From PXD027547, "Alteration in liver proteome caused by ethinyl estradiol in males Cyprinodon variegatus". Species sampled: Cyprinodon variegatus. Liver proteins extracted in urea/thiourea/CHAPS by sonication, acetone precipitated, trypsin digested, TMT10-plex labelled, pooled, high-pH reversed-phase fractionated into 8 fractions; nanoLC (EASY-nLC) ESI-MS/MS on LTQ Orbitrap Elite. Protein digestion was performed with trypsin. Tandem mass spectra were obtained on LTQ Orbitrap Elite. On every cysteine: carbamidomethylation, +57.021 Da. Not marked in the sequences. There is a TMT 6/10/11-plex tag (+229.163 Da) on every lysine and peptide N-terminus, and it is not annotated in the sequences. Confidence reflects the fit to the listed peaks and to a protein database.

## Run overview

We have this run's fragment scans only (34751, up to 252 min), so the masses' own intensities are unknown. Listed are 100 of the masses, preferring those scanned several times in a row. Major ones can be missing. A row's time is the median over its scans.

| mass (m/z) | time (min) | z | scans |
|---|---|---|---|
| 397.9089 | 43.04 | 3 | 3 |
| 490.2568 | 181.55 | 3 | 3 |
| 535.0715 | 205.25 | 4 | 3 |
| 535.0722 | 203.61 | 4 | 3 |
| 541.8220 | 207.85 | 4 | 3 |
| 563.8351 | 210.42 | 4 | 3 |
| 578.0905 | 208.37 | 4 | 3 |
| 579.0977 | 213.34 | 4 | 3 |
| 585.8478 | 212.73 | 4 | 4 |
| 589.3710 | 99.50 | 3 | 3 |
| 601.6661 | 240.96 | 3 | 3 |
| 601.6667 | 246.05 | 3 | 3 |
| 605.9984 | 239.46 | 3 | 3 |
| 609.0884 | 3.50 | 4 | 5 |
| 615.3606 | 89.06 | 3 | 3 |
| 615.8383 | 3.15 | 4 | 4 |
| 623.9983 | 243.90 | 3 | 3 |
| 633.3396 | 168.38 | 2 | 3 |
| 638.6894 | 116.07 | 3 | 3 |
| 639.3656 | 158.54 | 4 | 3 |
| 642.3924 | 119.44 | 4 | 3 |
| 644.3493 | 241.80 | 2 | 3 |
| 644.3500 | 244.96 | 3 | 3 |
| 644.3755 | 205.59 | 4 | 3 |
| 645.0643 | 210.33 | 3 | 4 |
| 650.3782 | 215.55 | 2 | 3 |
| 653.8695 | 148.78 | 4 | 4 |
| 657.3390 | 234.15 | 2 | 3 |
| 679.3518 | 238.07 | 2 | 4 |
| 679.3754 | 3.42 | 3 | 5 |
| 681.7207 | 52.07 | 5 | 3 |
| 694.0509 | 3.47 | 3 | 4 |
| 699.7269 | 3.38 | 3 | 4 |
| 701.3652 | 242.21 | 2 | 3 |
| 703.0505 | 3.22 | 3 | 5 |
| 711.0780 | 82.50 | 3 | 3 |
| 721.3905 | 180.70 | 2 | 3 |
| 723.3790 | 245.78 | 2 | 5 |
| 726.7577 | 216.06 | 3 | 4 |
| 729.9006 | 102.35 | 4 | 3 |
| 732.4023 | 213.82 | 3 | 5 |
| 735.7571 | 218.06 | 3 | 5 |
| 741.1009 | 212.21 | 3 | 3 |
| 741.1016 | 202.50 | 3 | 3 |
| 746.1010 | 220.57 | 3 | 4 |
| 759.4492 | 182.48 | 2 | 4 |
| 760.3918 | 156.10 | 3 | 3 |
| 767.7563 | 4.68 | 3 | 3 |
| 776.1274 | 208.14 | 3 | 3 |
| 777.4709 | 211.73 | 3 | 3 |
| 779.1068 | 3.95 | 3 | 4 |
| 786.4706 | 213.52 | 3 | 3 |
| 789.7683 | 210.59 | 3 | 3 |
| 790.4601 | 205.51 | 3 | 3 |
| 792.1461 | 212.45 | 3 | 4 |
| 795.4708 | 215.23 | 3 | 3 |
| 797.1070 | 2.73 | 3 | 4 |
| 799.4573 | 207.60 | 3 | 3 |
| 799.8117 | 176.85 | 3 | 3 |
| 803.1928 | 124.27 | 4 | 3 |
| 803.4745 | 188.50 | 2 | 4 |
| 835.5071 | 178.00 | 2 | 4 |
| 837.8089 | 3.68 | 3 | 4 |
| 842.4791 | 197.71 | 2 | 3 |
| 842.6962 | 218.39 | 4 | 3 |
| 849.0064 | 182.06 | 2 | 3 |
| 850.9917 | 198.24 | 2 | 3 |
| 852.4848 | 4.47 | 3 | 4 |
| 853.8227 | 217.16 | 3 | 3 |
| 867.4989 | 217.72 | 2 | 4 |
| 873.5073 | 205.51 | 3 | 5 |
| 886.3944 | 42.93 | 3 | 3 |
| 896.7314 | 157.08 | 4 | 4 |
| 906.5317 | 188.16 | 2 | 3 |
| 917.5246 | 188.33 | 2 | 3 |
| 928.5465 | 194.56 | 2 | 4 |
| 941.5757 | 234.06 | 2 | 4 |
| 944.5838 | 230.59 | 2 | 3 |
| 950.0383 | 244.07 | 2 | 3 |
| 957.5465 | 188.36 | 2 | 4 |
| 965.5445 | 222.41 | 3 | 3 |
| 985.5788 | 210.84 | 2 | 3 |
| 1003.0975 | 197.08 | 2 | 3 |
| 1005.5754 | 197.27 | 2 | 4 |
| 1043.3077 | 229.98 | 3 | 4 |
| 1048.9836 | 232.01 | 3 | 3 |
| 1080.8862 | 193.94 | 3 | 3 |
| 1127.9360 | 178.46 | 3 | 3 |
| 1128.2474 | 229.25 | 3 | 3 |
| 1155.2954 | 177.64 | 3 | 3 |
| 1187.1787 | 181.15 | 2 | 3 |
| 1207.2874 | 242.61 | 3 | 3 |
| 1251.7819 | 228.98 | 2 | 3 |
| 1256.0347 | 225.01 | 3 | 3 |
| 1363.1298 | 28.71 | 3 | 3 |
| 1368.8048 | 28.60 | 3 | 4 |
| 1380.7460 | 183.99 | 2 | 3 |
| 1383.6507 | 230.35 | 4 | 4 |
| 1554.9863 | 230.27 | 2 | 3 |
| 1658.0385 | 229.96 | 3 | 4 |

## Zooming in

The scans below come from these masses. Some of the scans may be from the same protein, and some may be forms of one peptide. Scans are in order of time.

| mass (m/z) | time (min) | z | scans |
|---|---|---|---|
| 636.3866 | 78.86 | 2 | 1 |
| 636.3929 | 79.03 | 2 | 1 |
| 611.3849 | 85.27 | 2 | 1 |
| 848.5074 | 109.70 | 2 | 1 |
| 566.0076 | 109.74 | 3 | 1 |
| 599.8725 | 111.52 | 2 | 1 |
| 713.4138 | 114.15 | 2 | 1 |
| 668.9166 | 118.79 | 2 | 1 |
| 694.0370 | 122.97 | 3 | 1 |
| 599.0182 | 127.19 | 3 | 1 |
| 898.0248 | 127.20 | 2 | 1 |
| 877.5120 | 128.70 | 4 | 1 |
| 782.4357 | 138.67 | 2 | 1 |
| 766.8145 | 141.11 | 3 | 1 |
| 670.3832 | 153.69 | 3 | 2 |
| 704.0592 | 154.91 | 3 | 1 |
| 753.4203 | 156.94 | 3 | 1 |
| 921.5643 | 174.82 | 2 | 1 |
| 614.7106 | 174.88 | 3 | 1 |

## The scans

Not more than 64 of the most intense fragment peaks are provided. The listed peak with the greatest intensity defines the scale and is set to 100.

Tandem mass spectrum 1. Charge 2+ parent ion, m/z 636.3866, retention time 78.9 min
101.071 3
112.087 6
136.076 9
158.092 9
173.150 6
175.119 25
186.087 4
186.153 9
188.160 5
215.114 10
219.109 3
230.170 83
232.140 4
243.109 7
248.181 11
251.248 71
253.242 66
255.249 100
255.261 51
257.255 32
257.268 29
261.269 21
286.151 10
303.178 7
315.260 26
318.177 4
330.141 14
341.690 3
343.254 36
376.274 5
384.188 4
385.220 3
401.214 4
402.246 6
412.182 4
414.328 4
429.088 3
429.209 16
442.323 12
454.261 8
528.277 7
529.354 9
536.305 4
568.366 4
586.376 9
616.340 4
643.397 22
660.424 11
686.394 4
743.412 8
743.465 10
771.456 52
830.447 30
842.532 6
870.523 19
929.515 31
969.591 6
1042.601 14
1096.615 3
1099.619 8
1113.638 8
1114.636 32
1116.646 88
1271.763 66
Ion assignments: immonium Q 101.071, immonium R-NH3 112.087, y1-NH3 158.092, y1 175.119, y2-NH3 215.114, cleaved tag 230.170, y2 232.140, internal GGQ 243.109, y3-NH3 286.151, y3 303.178, a1 315.260, internal SGGQ 330.141, b1 343.254, y4-NH3 385.220, y4 402.246, a2 414.328, b2 442.323, b3 529.354, b4-H2O 568.366, b4 586.376, b5 643.397, y7 686.394, y8 743.412, a6 743.465, b6 771.456, y9 830.447, a7 842.532, b7 870.523, y10 929.515, b8 969.591, prec 1271.763
Proposed peptide: LVSGGQVVAGR (confidence 99%)
Protein: Adipocyte plasma membrane-associated protein (A0A3Q2DY95)

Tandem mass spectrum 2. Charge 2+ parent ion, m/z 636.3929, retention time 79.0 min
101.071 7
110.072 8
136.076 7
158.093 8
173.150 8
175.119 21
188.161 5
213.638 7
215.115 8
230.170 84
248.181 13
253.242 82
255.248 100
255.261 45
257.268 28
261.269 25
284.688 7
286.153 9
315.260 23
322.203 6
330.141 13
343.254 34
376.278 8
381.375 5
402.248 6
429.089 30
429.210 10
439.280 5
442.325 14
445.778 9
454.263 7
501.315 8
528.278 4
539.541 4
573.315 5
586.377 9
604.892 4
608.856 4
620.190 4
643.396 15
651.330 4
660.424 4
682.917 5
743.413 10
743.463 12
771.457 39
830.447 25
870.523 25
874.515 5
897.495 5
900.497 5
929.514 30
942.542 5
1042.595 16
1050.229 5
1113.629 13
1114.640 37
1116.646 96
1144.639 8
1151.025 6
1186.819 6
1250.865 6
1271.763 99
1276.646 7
The same precursor as scan 1 and at about the same time. The peaks in common include scan 1's b5, b6, b7, y1, y4, y8, y9 and y10.
Ion assignments: immonium Q 101.071, y1-NH3 158.093, y1 175.119, y2-NH3 215.115, cleaved tag 230.170, y3-NH3 286.153, a1 315.260, internal SGGQ 330.141, b1 343.254, y4 402.248, b2 442.325, y5 501.315, b4 586.377, b5 643.396, y8 743.413, a6 743.463, b6 771.457, y9 830.447, b7 870.523, y10 929.514, prec 1271.763
Proposed peptide: LVSGGQVVAGR (confidence 90%)
Protein: Adipocyte plasma membrane-associated protein (A0A3Q2DY95)

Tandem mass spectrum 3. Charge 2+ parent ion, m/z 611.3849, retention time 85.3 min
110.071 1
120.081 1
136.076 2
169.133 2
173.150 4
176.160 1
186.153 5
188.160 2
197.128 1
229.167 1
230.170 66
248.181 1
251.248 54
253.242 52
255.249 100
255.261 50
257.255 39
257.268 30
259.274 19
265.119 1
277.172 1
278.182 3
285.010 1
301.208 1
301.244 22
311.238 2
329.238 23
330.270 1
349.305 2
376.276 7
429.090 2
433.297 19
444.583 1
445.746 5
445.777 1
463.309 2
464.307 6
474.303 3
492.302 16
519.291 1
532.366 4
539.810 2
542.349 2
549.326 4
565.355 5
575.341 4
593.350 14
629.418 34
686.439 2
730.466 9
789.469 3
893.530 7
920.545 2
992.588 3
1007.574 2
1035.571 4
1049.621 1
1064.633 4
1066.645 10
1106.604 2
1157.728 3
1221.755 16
Ion assignments: immonium Y 136.076, cleaved tag 230.170, a1 301.244, b1 329.238, y1 376.276, y2 433.297, a2 464.307, b2 492.302, y3 532.366, a3 565.355, b3-H2O 575.341, b3 593.350, y4 629.418, y5 730.466, b5 789.469, y6 893.530, prec 1221.755
Proposed peptide: VYTPVGK (confidence 99%)
Protein: Aminopeptidase (A0A3Q2E5U5)

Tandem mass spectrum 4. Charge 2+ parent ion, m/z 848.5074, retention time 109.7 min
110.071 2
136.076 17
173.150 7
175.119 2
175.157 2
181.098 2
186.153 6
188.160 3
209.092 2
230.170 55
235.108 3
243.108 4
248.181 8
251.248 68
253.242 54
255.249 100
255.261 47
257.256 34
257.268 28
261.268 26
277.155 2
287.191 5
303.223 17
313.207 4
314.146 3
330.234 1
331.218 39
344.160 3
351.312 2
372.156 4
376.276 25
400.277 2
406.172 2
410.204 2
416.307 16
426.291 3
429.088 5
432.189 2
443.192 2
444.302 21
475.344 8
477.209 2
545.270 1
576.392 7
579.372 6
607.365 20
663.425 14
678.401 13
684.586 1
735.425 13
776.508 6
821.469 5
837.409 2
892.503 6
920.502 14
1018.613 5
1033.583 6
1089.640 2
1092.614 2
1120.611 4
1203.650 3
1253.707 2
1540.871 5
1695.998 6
Ion assignments: immonium Y 136.076, cleaved tag 230.170, internal AGN 243.108, a1 303.223, internal AGNA 314.146, b1 331.218, y1 376.276, internal YAGN 406.172, a2 416.307, b2-H2O 426.291, b2 444.302, y2 475.344, y3 576.392, a3 579.372, b3 607.365, y4 663.425, b4 678.401, b5 735.425, y5 776.508, a7 892.503, b7 920.502, y8 1018.613, b8 1033.583, y9 1089.640, b9 1120.611, b10-H2O 1203.650, prec 1695.998
Proposed peptide: TIYAGNALSTVK (confidence 99%)
Protein: Electron transfer flavoprotein subunit alpha (A0A3Q2D5N0)

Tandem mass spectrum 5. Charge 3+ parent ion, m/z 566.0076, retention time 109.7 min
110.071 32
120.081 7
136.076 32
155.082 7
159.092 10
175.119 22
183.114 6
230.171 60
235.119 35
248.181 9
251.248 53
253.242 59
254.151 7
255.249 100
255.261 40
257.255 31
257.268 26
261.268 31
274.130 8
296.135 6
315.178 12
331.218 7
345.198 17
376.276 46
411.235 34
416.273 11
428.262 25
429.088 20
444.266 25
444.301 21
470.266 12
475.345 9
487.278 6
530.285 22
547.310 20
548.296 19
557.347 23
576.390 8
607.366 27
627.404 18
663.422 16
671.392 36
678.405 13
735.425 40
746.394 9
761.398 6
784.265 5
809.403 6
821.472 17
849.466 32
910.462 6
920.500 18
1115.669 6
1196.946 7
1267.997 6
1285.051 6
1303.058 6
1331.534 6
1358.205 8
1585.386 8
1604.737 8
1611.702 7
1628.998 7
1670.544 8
Same neutral mass as scan 4, in a different charge state and at about the same time. Shared peaks include scan 4's b3, b4, b5, b7, y1, y2, y3 and y4.
Ion assignments: immonium Y 136.076, cleaved tag 230.171, b1 331.218, y1 376.276, b2 444.301, y2 475.345, y3 576.390, b3 607.366, y4 663.422, b4 678.405, b5 735.425, a6 821.472, b6 849.466, b7 920.500
Proposed peptide: TIYAGNALSTVK (confidence 99%)
Protein: Electron transfer flavoprotein subunit alpha (A0A3Q2D5N0)

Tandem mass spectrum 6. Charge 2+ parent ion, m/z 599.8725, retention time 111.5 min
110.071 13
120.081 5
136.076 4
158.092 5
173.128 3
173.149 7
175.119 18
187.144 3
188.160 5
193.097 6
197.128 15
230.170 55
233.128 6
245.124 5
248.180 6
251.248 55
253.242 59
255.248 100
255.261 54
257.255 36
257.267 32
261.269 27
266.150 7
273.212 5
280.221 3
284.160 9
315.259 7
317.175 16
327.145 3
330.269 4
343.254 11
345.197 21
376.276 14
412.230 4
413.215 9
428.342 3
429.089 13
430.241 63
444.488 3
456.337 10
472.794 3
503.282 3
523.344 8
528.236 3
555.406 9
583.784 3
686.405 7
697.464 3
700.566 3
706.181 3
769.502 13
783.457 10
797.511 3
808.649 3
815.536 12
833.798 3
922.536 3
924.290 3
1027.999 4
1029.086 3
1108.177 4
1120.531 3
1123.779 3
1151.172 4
Ion assignments: y1-NH3 158.092, y1 175.119, cleaved tag 230.170, y2-NH3 245.124, a1 315.259, b1 343.254, y4-H2O 412.230, y4-NH3 413.215, a2 428.342, y4 430.241, b2 456.337, y5-NH3 528.236, b3 555.406, b5 769.502
Proposed peptide: LLVVDPASR (confidence 60%)
Protein: phosphorylase kinase (A0A3Q2EKJ5), if the peptide is right

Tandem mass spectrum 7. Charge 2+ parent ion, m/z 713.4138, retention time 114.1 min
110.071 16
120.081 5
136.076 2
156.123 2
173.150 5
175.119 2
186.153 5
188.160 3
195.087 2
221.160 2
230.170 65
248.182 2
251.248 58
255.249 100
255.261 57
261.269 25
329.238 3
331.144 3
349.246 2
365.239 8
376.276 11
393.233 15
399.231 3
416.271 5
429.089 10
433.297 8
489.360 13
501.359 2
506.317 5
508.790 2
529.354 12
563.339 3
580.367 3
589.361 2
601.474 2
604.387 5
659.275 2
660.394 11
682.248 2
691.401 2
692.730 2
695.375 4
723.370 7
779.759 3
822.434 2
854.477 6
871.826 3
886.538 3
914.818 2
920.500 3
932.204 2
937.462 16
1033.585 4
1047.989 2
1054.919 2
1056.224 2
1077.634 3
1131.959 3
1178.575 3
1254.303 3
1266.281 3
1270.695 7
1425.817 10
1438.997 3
Ion assignments: immonium Y 136.076, cleaved tag 230.170, a1 365.239, y1 376.276, b1 393.233, y2 489.360, b2 506.317, y7-NH3++ 508.790, b3 563.339, y3 604.387, a4 695.375, b4 723.370, b5 822.434, y6 920.500, b6 937.462, y7 1033.585, prec 1425.817
Proposed peptide: YLGCVDIK (confidence 99%)
Protein: 26S proteasome non-ATPase regulatory subunit 13 (A0A3Q2CC38)

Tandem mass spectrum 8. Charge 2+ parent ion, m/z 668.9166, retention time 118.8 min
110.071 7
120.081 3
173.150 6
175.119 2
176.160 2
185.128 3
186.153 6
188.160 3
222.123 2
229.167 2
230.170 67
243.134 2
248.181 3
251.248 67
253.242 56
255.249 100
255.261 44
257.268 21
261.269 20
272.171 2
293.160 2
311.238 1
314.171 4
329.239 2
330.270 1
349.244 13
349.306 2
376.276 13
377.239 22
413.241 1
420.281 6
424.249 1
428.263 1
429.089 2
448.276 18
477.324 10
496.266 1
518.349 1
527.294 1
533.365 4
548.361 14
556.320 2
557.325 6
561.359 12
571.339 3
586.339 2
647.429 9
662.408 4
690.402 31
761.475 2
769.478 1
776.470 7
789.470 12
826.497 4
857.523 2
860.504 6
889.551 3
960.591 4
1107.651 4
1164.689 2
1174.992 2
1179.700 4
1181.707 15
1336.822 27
Ion assignments: immonium F 120.081, cleaved tag 230.170, internal ALE 314.171, a1 349.244, y1 376.276, b1 377.239, internal ALEV 413.241, a2 420.281, b2 448.276, y2 477.324, a3 533.365, y3 548.361, b3 561.359, y4 647.429, a4 662.408, b4 690.402, a5 761.475, y5 776.470, b5 789.470, b6 860.504, y6 889.551, y7 960.591, prec 1336.822
Proposed peptide: FALEVATK (confidence 99%)
Protein: Aminopeptidase (A0A3Q2E5U5)

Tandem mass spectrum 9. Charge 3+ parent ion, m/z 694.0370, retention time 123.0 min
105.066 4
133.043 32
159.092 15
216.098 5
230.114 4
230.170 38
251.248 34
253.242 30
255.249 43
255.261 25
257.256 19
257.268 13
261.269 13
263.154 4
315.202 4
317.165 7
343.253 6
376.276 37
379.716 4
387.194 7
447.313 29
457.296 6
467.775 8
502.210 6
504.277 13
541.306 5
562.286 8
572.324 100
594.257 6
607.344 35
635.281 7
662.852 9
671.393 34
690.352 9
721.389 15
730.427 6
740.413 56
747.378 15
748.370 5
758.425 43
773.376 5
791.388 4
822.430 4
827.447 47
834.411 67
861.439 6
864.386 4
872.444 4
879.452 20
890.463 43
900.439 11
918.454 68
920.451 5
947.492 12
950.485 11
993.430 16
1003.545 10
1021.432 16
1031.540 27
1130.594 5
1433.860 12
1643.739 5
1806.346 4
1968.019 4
Ion assignments: immonium C(cam) 133.043, internal TN 216.098, internal AGT 230.114, cleaved tag 230.170, b1 343.253, y1 376.276, y2 447.313, b3 457.296, b4 572.324, y3 607.344, b5 671.393, y4 721.389, a6 730.427, b6-H2O 740.413, b6 758.425, y5 822.430, y6-H2O 861.439, y6 879.452, a7 890.463, b7-H2O 900.439, b7 918.454, y7 950.485, a8 1003.545, b8 1031.540
Proposed peptide: LGGDVSCLVAGTNCAK (confidence 99%)
Protein: Electron transfer flavoprotein subunit alpha (A0A3Q2D5N0)

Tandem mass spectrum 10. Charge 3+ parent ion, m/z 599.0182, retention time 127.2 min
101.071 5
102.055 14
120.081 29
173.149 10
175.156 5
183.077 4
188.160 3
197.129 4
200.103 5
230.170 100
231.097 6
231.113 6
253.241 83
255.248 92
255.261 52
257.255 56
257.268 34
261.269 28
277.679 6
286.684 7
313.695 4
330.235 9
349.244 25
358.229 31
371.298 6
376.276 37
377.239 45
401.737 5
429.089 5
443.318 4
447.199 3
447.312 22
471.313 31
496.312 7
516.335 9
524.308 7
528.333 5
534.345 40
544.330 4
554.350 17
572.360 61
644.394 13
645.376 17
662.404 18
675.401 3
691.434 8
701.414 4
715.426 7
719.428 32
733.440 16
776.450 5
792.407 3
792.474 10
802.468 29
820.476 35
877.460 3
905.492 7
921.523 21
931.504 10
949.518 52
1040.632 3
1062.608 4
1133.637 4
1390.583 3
Ion assignments: immonium Q 101.071, immonium E 102.055, immonium F 120.081, internal AQ 200.103, cleaved tag 230.170, internal TE 231.097, a1 330.235, b1 358.229, y1 376.276, a2 443.318, y2 447.312, b2 471.313, y3-H2O 516.335, y3 534.345, b3-H2O 554.350, b3 572.360, y4-H2O 644.394, y4-NH3 645.376, y4 662.404, a4 691.434, b4-H2O 701.414, y5-H2O 715.426, b4 719.428, y5 733.440, b5-H2O 802.468, b5 820.476, a6 921.523, b6-H2O 931.504, b6 949.518, b7 1062.608, b8 1133.637
Proposed peptide: QLTFTEIAQSAK (confidence 99%)
Protein: 26S proteasome non-ATPase regulatory subunit 13 (A0A3Q2CC38)

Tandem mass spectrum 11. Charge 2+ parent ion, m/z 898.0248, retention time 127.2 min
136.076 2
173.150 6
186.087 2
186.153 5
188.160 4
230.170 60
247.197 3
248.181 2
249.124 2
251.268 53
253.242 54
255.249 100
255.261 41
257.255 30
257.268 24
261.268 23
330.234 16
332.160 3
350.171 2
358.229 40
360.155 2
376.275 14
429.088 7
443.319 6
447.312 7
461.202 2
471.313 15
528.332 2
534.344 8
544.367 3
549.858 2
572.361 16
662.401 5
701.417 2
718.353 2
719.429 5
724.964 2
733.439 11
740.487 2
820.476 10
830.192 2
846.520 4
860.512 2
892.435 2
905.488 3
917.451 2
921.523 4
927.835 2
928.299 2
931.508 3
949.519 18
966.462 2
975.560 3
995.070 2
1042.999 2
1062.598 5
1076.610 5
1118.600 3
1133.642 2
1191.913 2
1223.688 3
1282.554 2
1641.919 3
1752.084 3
The same neutral mass as scan 10, in a different charge state and at about the same time. Shared peaks include that scan's b6, b7, b8, y1, y2, y3, y4 and y5.
Ion assignments: cleaved tag 230.170, a1 330.234, internal TFT-H2O 332.160, internal TFT 350.171, b1 358.229, y1 376.275, a2 443.319, y2 447.312, b2 471.313, y3 534.344, a3 544.367, b3 572.361, y4 662.401, b4-H2O 701.417, b4 719.429, y5 733.439, b5 820.476, y6 846.520, a6 921.523, b6-H2O 931.508, b6 949.519, y7 975.560, b7 1062.598, y8 1076.610, b8 1133.642, y9 1223.688
Proposed peptide: QLTFTEIAQSAK (confidence 99%)
Protein: 26S proteasome non-ATPase regulatory subunit 13 (A0A3Q2CC38)

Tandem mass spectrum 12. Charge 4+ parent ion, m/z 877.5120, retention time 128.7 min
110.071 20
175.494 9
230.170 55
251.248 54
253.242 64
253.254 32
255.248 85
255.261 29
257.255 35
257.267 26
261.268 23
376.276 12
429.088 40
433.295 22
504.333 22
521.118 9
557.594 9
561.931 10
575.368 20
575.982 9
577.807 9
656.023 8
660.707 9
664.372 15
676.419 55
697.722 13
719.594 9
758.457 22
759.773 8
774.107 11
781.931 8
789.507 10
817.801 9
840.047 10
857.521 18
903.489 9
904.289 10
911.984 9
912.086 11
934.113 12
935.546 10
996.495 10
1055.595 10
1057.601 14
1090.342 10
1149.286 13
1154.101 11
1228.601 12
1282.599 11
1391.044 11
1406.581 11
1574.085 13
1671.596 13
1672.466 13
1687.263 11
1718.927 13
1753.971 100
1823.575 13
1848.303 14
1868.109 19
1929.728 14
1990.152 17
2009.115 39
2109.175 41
Ion assignments: immonium H 110.071, cleaved tag 230.170, y1 376.276, y2 433.295, y3 504.333, y4 575.368, y5 676.419, b5 758.457, y6 789.507, b6 857.521, b8 1057.601, b15 2109.175
Proposed peptide: QSTLVVAEHNNDKLTPITLNAITAAGK (confidence 90%)
Protein: Electron transfer flavoprotein subunit alpha (A0A3Q2D5N0)

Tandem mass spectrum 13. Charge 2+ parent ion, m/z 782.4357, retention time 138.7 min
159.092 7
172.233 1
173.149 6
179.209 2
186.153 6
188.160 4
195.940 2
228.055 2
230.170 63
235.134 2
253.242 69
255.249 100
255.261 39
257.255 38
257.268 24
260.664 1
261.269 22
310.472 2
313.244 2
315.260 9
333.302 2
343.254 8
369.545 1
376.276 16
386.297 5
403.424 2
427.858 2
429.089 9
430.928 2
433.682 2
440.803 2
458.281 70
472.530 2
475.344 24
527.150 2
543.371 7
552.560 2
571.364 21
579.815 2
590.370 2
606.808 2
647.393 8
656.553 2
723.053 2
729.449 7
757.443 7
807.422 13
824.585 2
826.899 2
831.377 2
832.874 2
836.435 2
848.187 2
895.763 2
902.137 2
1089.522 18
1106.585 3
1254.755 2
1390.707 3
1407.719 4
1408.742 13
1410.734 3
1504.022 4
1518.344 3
Ion assignments: immonium W 159.092, cleaved tag 230.170, a1 315.260, b1 343.254, y1 376.276, b2 458.281, y2 475.344, a3 543.371, b3 571.364, y3 590.370, y4 647.393, a4 729.449, b4 757.443, y5 807.422, b7 1089.522, y7 1106.585
Proposed peptide: LDLWCGDVK (confidence 99%)
Protein: 26S proteasome non-ATPase regulatory subunit 13 (A0A3Q2CC38)

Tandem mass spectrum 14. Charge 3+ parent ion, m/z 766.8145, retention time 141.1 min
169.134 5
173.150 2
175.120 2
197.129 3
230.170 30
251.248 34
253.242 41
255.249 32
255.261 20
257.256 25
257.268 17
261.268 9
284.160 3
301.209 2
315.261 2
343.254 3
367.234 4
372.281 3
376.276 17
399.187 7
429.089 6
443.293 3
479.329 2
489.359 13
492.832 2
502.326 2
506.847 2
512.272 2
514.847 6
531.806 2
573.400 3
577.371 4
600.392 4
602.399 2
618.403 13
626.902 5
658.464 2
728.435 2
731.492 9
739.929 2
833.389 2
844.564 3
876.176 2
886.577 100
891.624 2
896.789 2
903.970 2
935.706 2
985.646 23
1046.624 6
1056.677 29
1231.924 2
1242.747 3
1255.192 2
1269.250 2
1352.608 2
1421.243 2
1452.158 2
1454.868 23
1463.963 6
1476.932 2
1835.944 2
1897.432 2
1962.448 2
Ion assignments: internal PV-CO 169.134, internal PV 197.129, cleaved tag 230.170, internal PVS 284.160, b1 301.209, internal VAPV 367.234, y1 376.276, internal PVSD 399.187, y2 489.359, internal PVSDI 512.272, b7++ 577.371, y3-H2O 600.392, y3 618.403, b8++ 626.902, b2 658.464, y4 731.492, y5 844.564, b4 886.577, b5 985.646, y7 1046.624, b6 1056.677, y9 1242.747, b10 1454.868
Proposed peptide: AKLDVAPVSDIIEIK (confidence 99%)
Protein: Electron transfer flavoprotein subunit alpha (A0A3Q2D5N0)

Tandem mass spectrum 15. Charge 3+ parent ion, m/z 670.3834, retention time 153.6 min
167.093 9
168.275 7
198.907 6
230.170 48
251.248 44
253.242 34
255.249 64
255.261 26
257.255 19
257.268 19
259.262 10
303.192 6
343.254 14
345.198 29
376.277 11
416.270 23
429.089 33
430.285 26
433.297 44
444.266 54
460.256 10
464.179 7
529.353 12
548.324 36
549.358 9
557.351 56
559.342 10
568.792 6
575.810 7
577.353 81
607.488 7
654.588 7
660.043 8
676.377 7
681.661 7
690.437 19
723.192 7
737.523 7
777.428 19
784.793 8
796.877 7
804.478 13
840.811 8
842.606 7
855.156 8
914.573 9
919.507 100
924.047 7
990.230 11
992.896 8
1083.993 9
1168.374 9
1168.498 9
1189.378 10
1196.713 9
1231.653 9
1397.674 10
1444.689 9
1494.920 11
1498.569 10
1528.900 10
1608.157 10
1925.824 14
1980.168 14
Ion assignments: cleaved tag 230.170, b1 343.254, y1 376.277, y2-NH3 416.270, b2 430.285, y2 433.297, y3 548.324, a3 549.358, b3-H2O 559.342, b3 577.353, y4 676.377, b4 690.437, y5 777.428, b5 804.478, b6 919.507
Proposed peptide: LSFINDLTVTQDGK (confidence 99%)
Protein: Adipocyte plasma membrane-associated protein (A0A3Q2DY95)

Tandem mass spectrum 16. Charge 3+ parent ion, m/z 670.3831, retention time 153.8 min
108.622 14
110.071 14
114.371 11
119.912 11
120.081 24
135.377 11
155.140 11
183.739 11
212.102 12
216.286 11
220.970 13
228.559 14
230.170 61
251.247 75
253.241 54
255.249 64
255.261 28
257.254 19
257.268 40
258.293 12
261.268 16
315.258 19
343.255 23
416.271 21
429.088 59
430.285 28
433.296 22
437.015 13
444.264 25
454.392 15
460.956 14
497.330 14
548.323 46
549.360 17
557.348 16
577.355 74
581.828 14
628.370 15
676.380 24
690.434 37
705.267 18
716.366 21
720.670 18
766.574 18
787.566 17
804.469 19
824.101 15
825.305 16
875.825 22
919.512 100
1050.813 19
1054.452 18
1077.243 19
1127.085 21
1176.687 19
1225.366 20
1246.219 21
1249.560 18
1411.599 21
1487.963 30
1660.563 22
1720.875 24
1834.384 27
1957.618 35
Same precursor as scan 15 and at about the same time. Recurring here: that scan's b2, b3, b4, b5, b6, y2, y3 and y4.
Ion assignments: immonium F 120.081, cleaved tag 230.170, a1 315.258, b1 343.255, y2-NH3 416.271, b2 430.285, y2 433.296, y3 548.323, a3 549.360, b3 577.355, y4 676.380, b4 690.434, b5 804.469, b6 919.512
Proposed peptide: LSFINDLTVTQDGK (confidence 99%)
Protein: Adipocyte plasma membrane-associated protein (A0A3Q2DY95)

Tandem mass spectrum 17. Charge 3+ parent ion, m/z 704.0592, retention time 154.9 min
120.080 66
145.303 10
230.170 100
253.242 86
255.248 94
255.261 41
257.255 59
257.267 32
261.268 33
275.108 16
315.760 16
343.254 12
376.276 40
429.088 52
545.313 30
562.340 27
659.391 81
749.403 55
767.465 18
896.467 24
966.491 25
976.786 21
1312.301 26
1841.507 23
Ion assignments: immonium F 120.080, cleaved tag 230.170, b1 343.254, y1 376.276, b3 545.313, y3 562.340, y4 659.391, b5 749.403, b6 896.467
Proposed peptide: LSDFGFSVQLQPGEK (confidence 99%)
Protein: phosphorylase kinase (A0A3Q2EKJ5)

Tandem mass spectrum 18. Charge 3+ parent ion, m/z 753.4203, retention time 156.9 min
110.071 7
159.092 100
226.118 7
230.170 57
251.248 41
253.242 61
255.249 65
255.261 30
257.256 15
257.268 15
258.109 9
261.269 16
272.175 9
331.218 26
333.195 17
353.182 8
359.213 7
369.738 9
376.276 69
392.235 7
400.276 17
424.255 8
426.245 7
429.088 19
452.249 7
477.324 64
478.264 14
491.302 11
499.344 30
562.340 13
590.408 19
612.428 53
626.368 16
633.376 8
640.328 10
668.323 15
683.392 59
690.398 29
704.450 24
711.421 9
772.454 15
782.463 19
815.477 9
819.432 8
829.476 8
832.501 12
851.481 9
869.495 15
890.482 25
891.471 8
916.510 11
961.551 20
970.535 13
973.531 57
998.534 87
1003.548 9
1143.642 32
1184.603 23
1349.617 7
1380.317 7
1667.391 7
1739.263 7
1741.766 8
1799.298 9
Ion assignments: immonium W 159.092, cleaved tag 230.170, internal EQ 258.109, b1 331.218, internal PPTG 353.182, y1 376.276, a2 400.276, internal PPTGV 452.249, y2 477.324, y3 590.408, b4 626.368, b5 683.392, y4 704.450, b6 782.463, y5-NH3 815.477, y5 832.501, b7-H2O 851.481, b7 869.495, y6 961.551, a8 970.535, b8 998.534
Proposed peptide: TPPTGVSEWLEQNLTK (confidence 99%)
Protein: Electron transfer flavoprotein subunit alpha (A0A3Q2D5N0)

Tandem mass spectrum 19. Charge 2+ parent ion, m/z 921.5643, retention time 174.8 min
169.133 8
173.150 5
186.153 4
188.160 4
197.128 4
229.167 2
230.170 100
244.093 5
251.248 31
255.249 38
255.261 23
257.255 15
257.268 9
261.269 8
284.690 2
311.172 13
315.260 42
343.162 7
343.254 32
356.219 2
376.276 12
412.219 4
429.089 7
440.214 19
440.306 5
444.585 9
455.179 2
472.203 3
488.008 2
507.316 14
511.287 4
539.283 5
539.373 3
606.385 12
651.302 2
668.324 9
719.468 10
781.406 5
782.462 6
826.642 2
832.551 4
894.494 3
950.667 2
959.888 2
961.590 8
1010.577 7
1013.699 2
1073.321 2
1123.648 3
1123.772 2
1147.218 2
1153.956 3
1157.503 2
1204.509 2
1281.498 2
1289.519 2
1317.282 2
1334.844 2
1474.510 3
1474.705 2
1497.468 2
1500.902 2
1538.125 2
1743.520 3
Ion assignments: cleaved tag 230.170, internal PVN 311.172, a1 315.260, internal VNE 343.162, b1 343.254, internal ELL 356.219, y1 376.276, internal PVNE 440.214, b2 440.306, internal NEVE 472.203, y2 507.316, internal PVNEV 539.283, b3 539.373, y3 606.385, internal PVNEVE 668.324, y4 719.468, b5 782.462, y5 832.551, y6 961.590, b7 1010.577, b8 1123.648
Proposed peptide: IPVNEVELLVMK (confidence 99%)
Protein: 26S proteasome non-ATPase regulatory subunit 13 (A0A3Q2CC38)

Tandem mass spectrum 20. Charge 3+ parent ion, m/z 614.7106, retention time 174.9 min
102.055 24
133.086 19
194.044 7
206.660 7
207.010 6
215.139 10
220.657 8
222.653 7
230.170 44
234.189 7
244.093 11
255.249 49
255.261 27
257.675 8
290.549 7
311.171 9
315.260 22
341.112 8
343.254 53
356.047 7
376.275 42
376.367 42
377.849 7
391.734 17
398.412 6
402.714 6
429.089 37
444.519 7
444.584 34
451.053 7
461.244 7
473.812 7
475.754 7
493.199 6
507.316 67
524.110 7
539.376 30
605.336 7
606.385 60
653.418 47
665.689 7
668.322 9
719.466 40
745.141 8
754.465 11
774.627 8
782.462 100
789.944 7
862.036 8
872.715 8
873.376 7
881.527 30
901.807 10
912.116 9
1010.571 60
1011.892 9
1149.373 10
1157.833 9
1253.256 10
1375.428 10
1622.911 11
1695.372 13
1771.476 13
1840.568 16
The same neutral mass as scan 19, in a different charge state and at about the same time. Shared peaks include that scan's b1, b3, b5, b7, y1, y2, y3 and y4.
Ion assignments: immonium E 102.055, cleaved tag 230.170, internal NE 244.093, internal PVN 311.171, a1 315.260, b1 343.254, y1 376.275, y2 507.316, b3 539.376, y3 606.385, b4 653.418, internal PVNEVE 668.322, y4 719.466, a5 754.465, b5 782.462, b6 881.527, b7 1010.571
Proposed peptide: IPVNEVELLVMK (confidence 99%)
Protein: 26S proteasome non-ATPase regulatory subunit 13 (A0A3Q2CC38)

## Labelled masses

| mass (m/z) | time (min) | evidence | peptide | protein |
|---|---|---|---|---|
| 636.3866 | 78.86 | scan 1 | LVSGGQVVAGR | Adipocyte plasma membrane-associated protein (A0A3Q2DY95) |
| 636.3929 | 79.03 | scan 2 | LVSGGQVVAGR | Adipocyte plasma membrane-associated protein (A0A3Q2DY95) |
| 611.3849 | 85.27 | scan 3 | VYTPVGK | Aminopeptidase (A0A3Q2E5U5) |
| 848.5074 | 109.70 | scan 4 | TIYAGNALSTVK | Electron transfer flavoprotein subunit alpha (A0A3Q2D5N0) |
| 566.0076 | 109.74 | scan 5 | TIYAGNALSTVK | Electron transfer flavoprotein subunit alpha (A0A3Q2D5N0) |
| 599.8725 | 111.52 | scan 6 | LLVVDPASR (uncertain) | phosphorylase kinase (A0A3Q2EKJ5), if the peptide is right |
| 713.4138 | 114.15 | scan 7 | YLGCVDIK | 26S proteasome non-ATPase regulatory subunit 13 (A0A3Q2CC38) |
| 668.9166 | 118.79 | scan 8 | FALEVATK | Aminopeptidase (A0A3Q2E5U5) |
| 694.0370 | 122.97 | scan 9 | LGGDVSCLVAGTNCAK | Electron transfer flavoprotein subunit alpha (A0A3Q2D5N0) |
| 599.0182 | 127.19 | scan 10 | QLTFTEIAQSAK | 26S proteasome non-ATPase regulatory subunit 13 (A0A3Q2CC38) |
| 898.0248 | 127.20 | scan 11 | QLTFTEIAQSAK | 26S proteasome non-ATPase regulatory subunit 13 (A0A3Q2CC38) |
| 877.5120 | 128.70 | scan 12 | QSTLVVAEHNNDKLTPITLNAITAAGK | Electron transfer flavoprotein subunit alpha (A0A3Q2D5N0) |
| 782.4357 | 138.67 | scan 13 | LDLWCGDVK | 26S proteasome non-ATPase regulatory subunit 13 (A0A3Q2CC38) |
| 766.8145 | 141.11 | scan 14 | AKLDVAPVSDIIEIK | Electron transfer flavoprotein subunit alpha (A0A3Q2D5N0) |
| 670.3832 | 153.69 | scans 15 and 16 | LSFINDLTVTQDGK | Adipocyte plasma membrane-associated protein (A0A3Q2DY95) |
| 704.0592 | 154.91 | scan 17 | LSDFGFSVQLQPGEK | phosphorylase kinase (A0A3Q2EKJ5) |
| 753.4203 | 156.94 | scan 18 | TPPTGVSEWLEQNLTK | Electron transfer flavoprotein subunit alpha (A0A3Q2D5N0) |
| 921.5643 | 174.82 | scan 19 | IPVNEVELLVMK | 26S proteasome non-ATPase regulatory subunit 13 (A0A3Q2CC38) |
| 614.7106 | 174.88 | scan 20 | IPVNEVELLVMK | 26S proteasome non-ATPase regulatory subunit 13 (A0A3Q2CC38) |

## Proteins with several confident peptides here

- Scans 1, 2, 15 and 16: 2 peptides of Adipocyte plasma membrane-associated protein (A0A3Q2DY95). These scans cover residues 171-181 and 183-196 of its 358 residues.
- Scans 3 and 8: 2 peptides of Aminopeptidase (A0A3Q2E5U5). These scans cover residues 283-289 and 295-302 of its 932 residues.
- Scans 4, 5, 9, 12, 14 and 18: 5 peptides of Electron transfer flavoprotein subunit alpha (A0A3Q2D5N0). These scans cover residues 62-104, 167-181, 189-200 and 233-248 of its 374 residues.
- Scans 7, 10, 11, 13, 19 and 20: 4 peptides of 26S proteasome non-ATPase regulatory subunit 13 (A0A3Q2CC38). These scans cover residues 181-188, 292-315 and 355-363 of its 378 residues.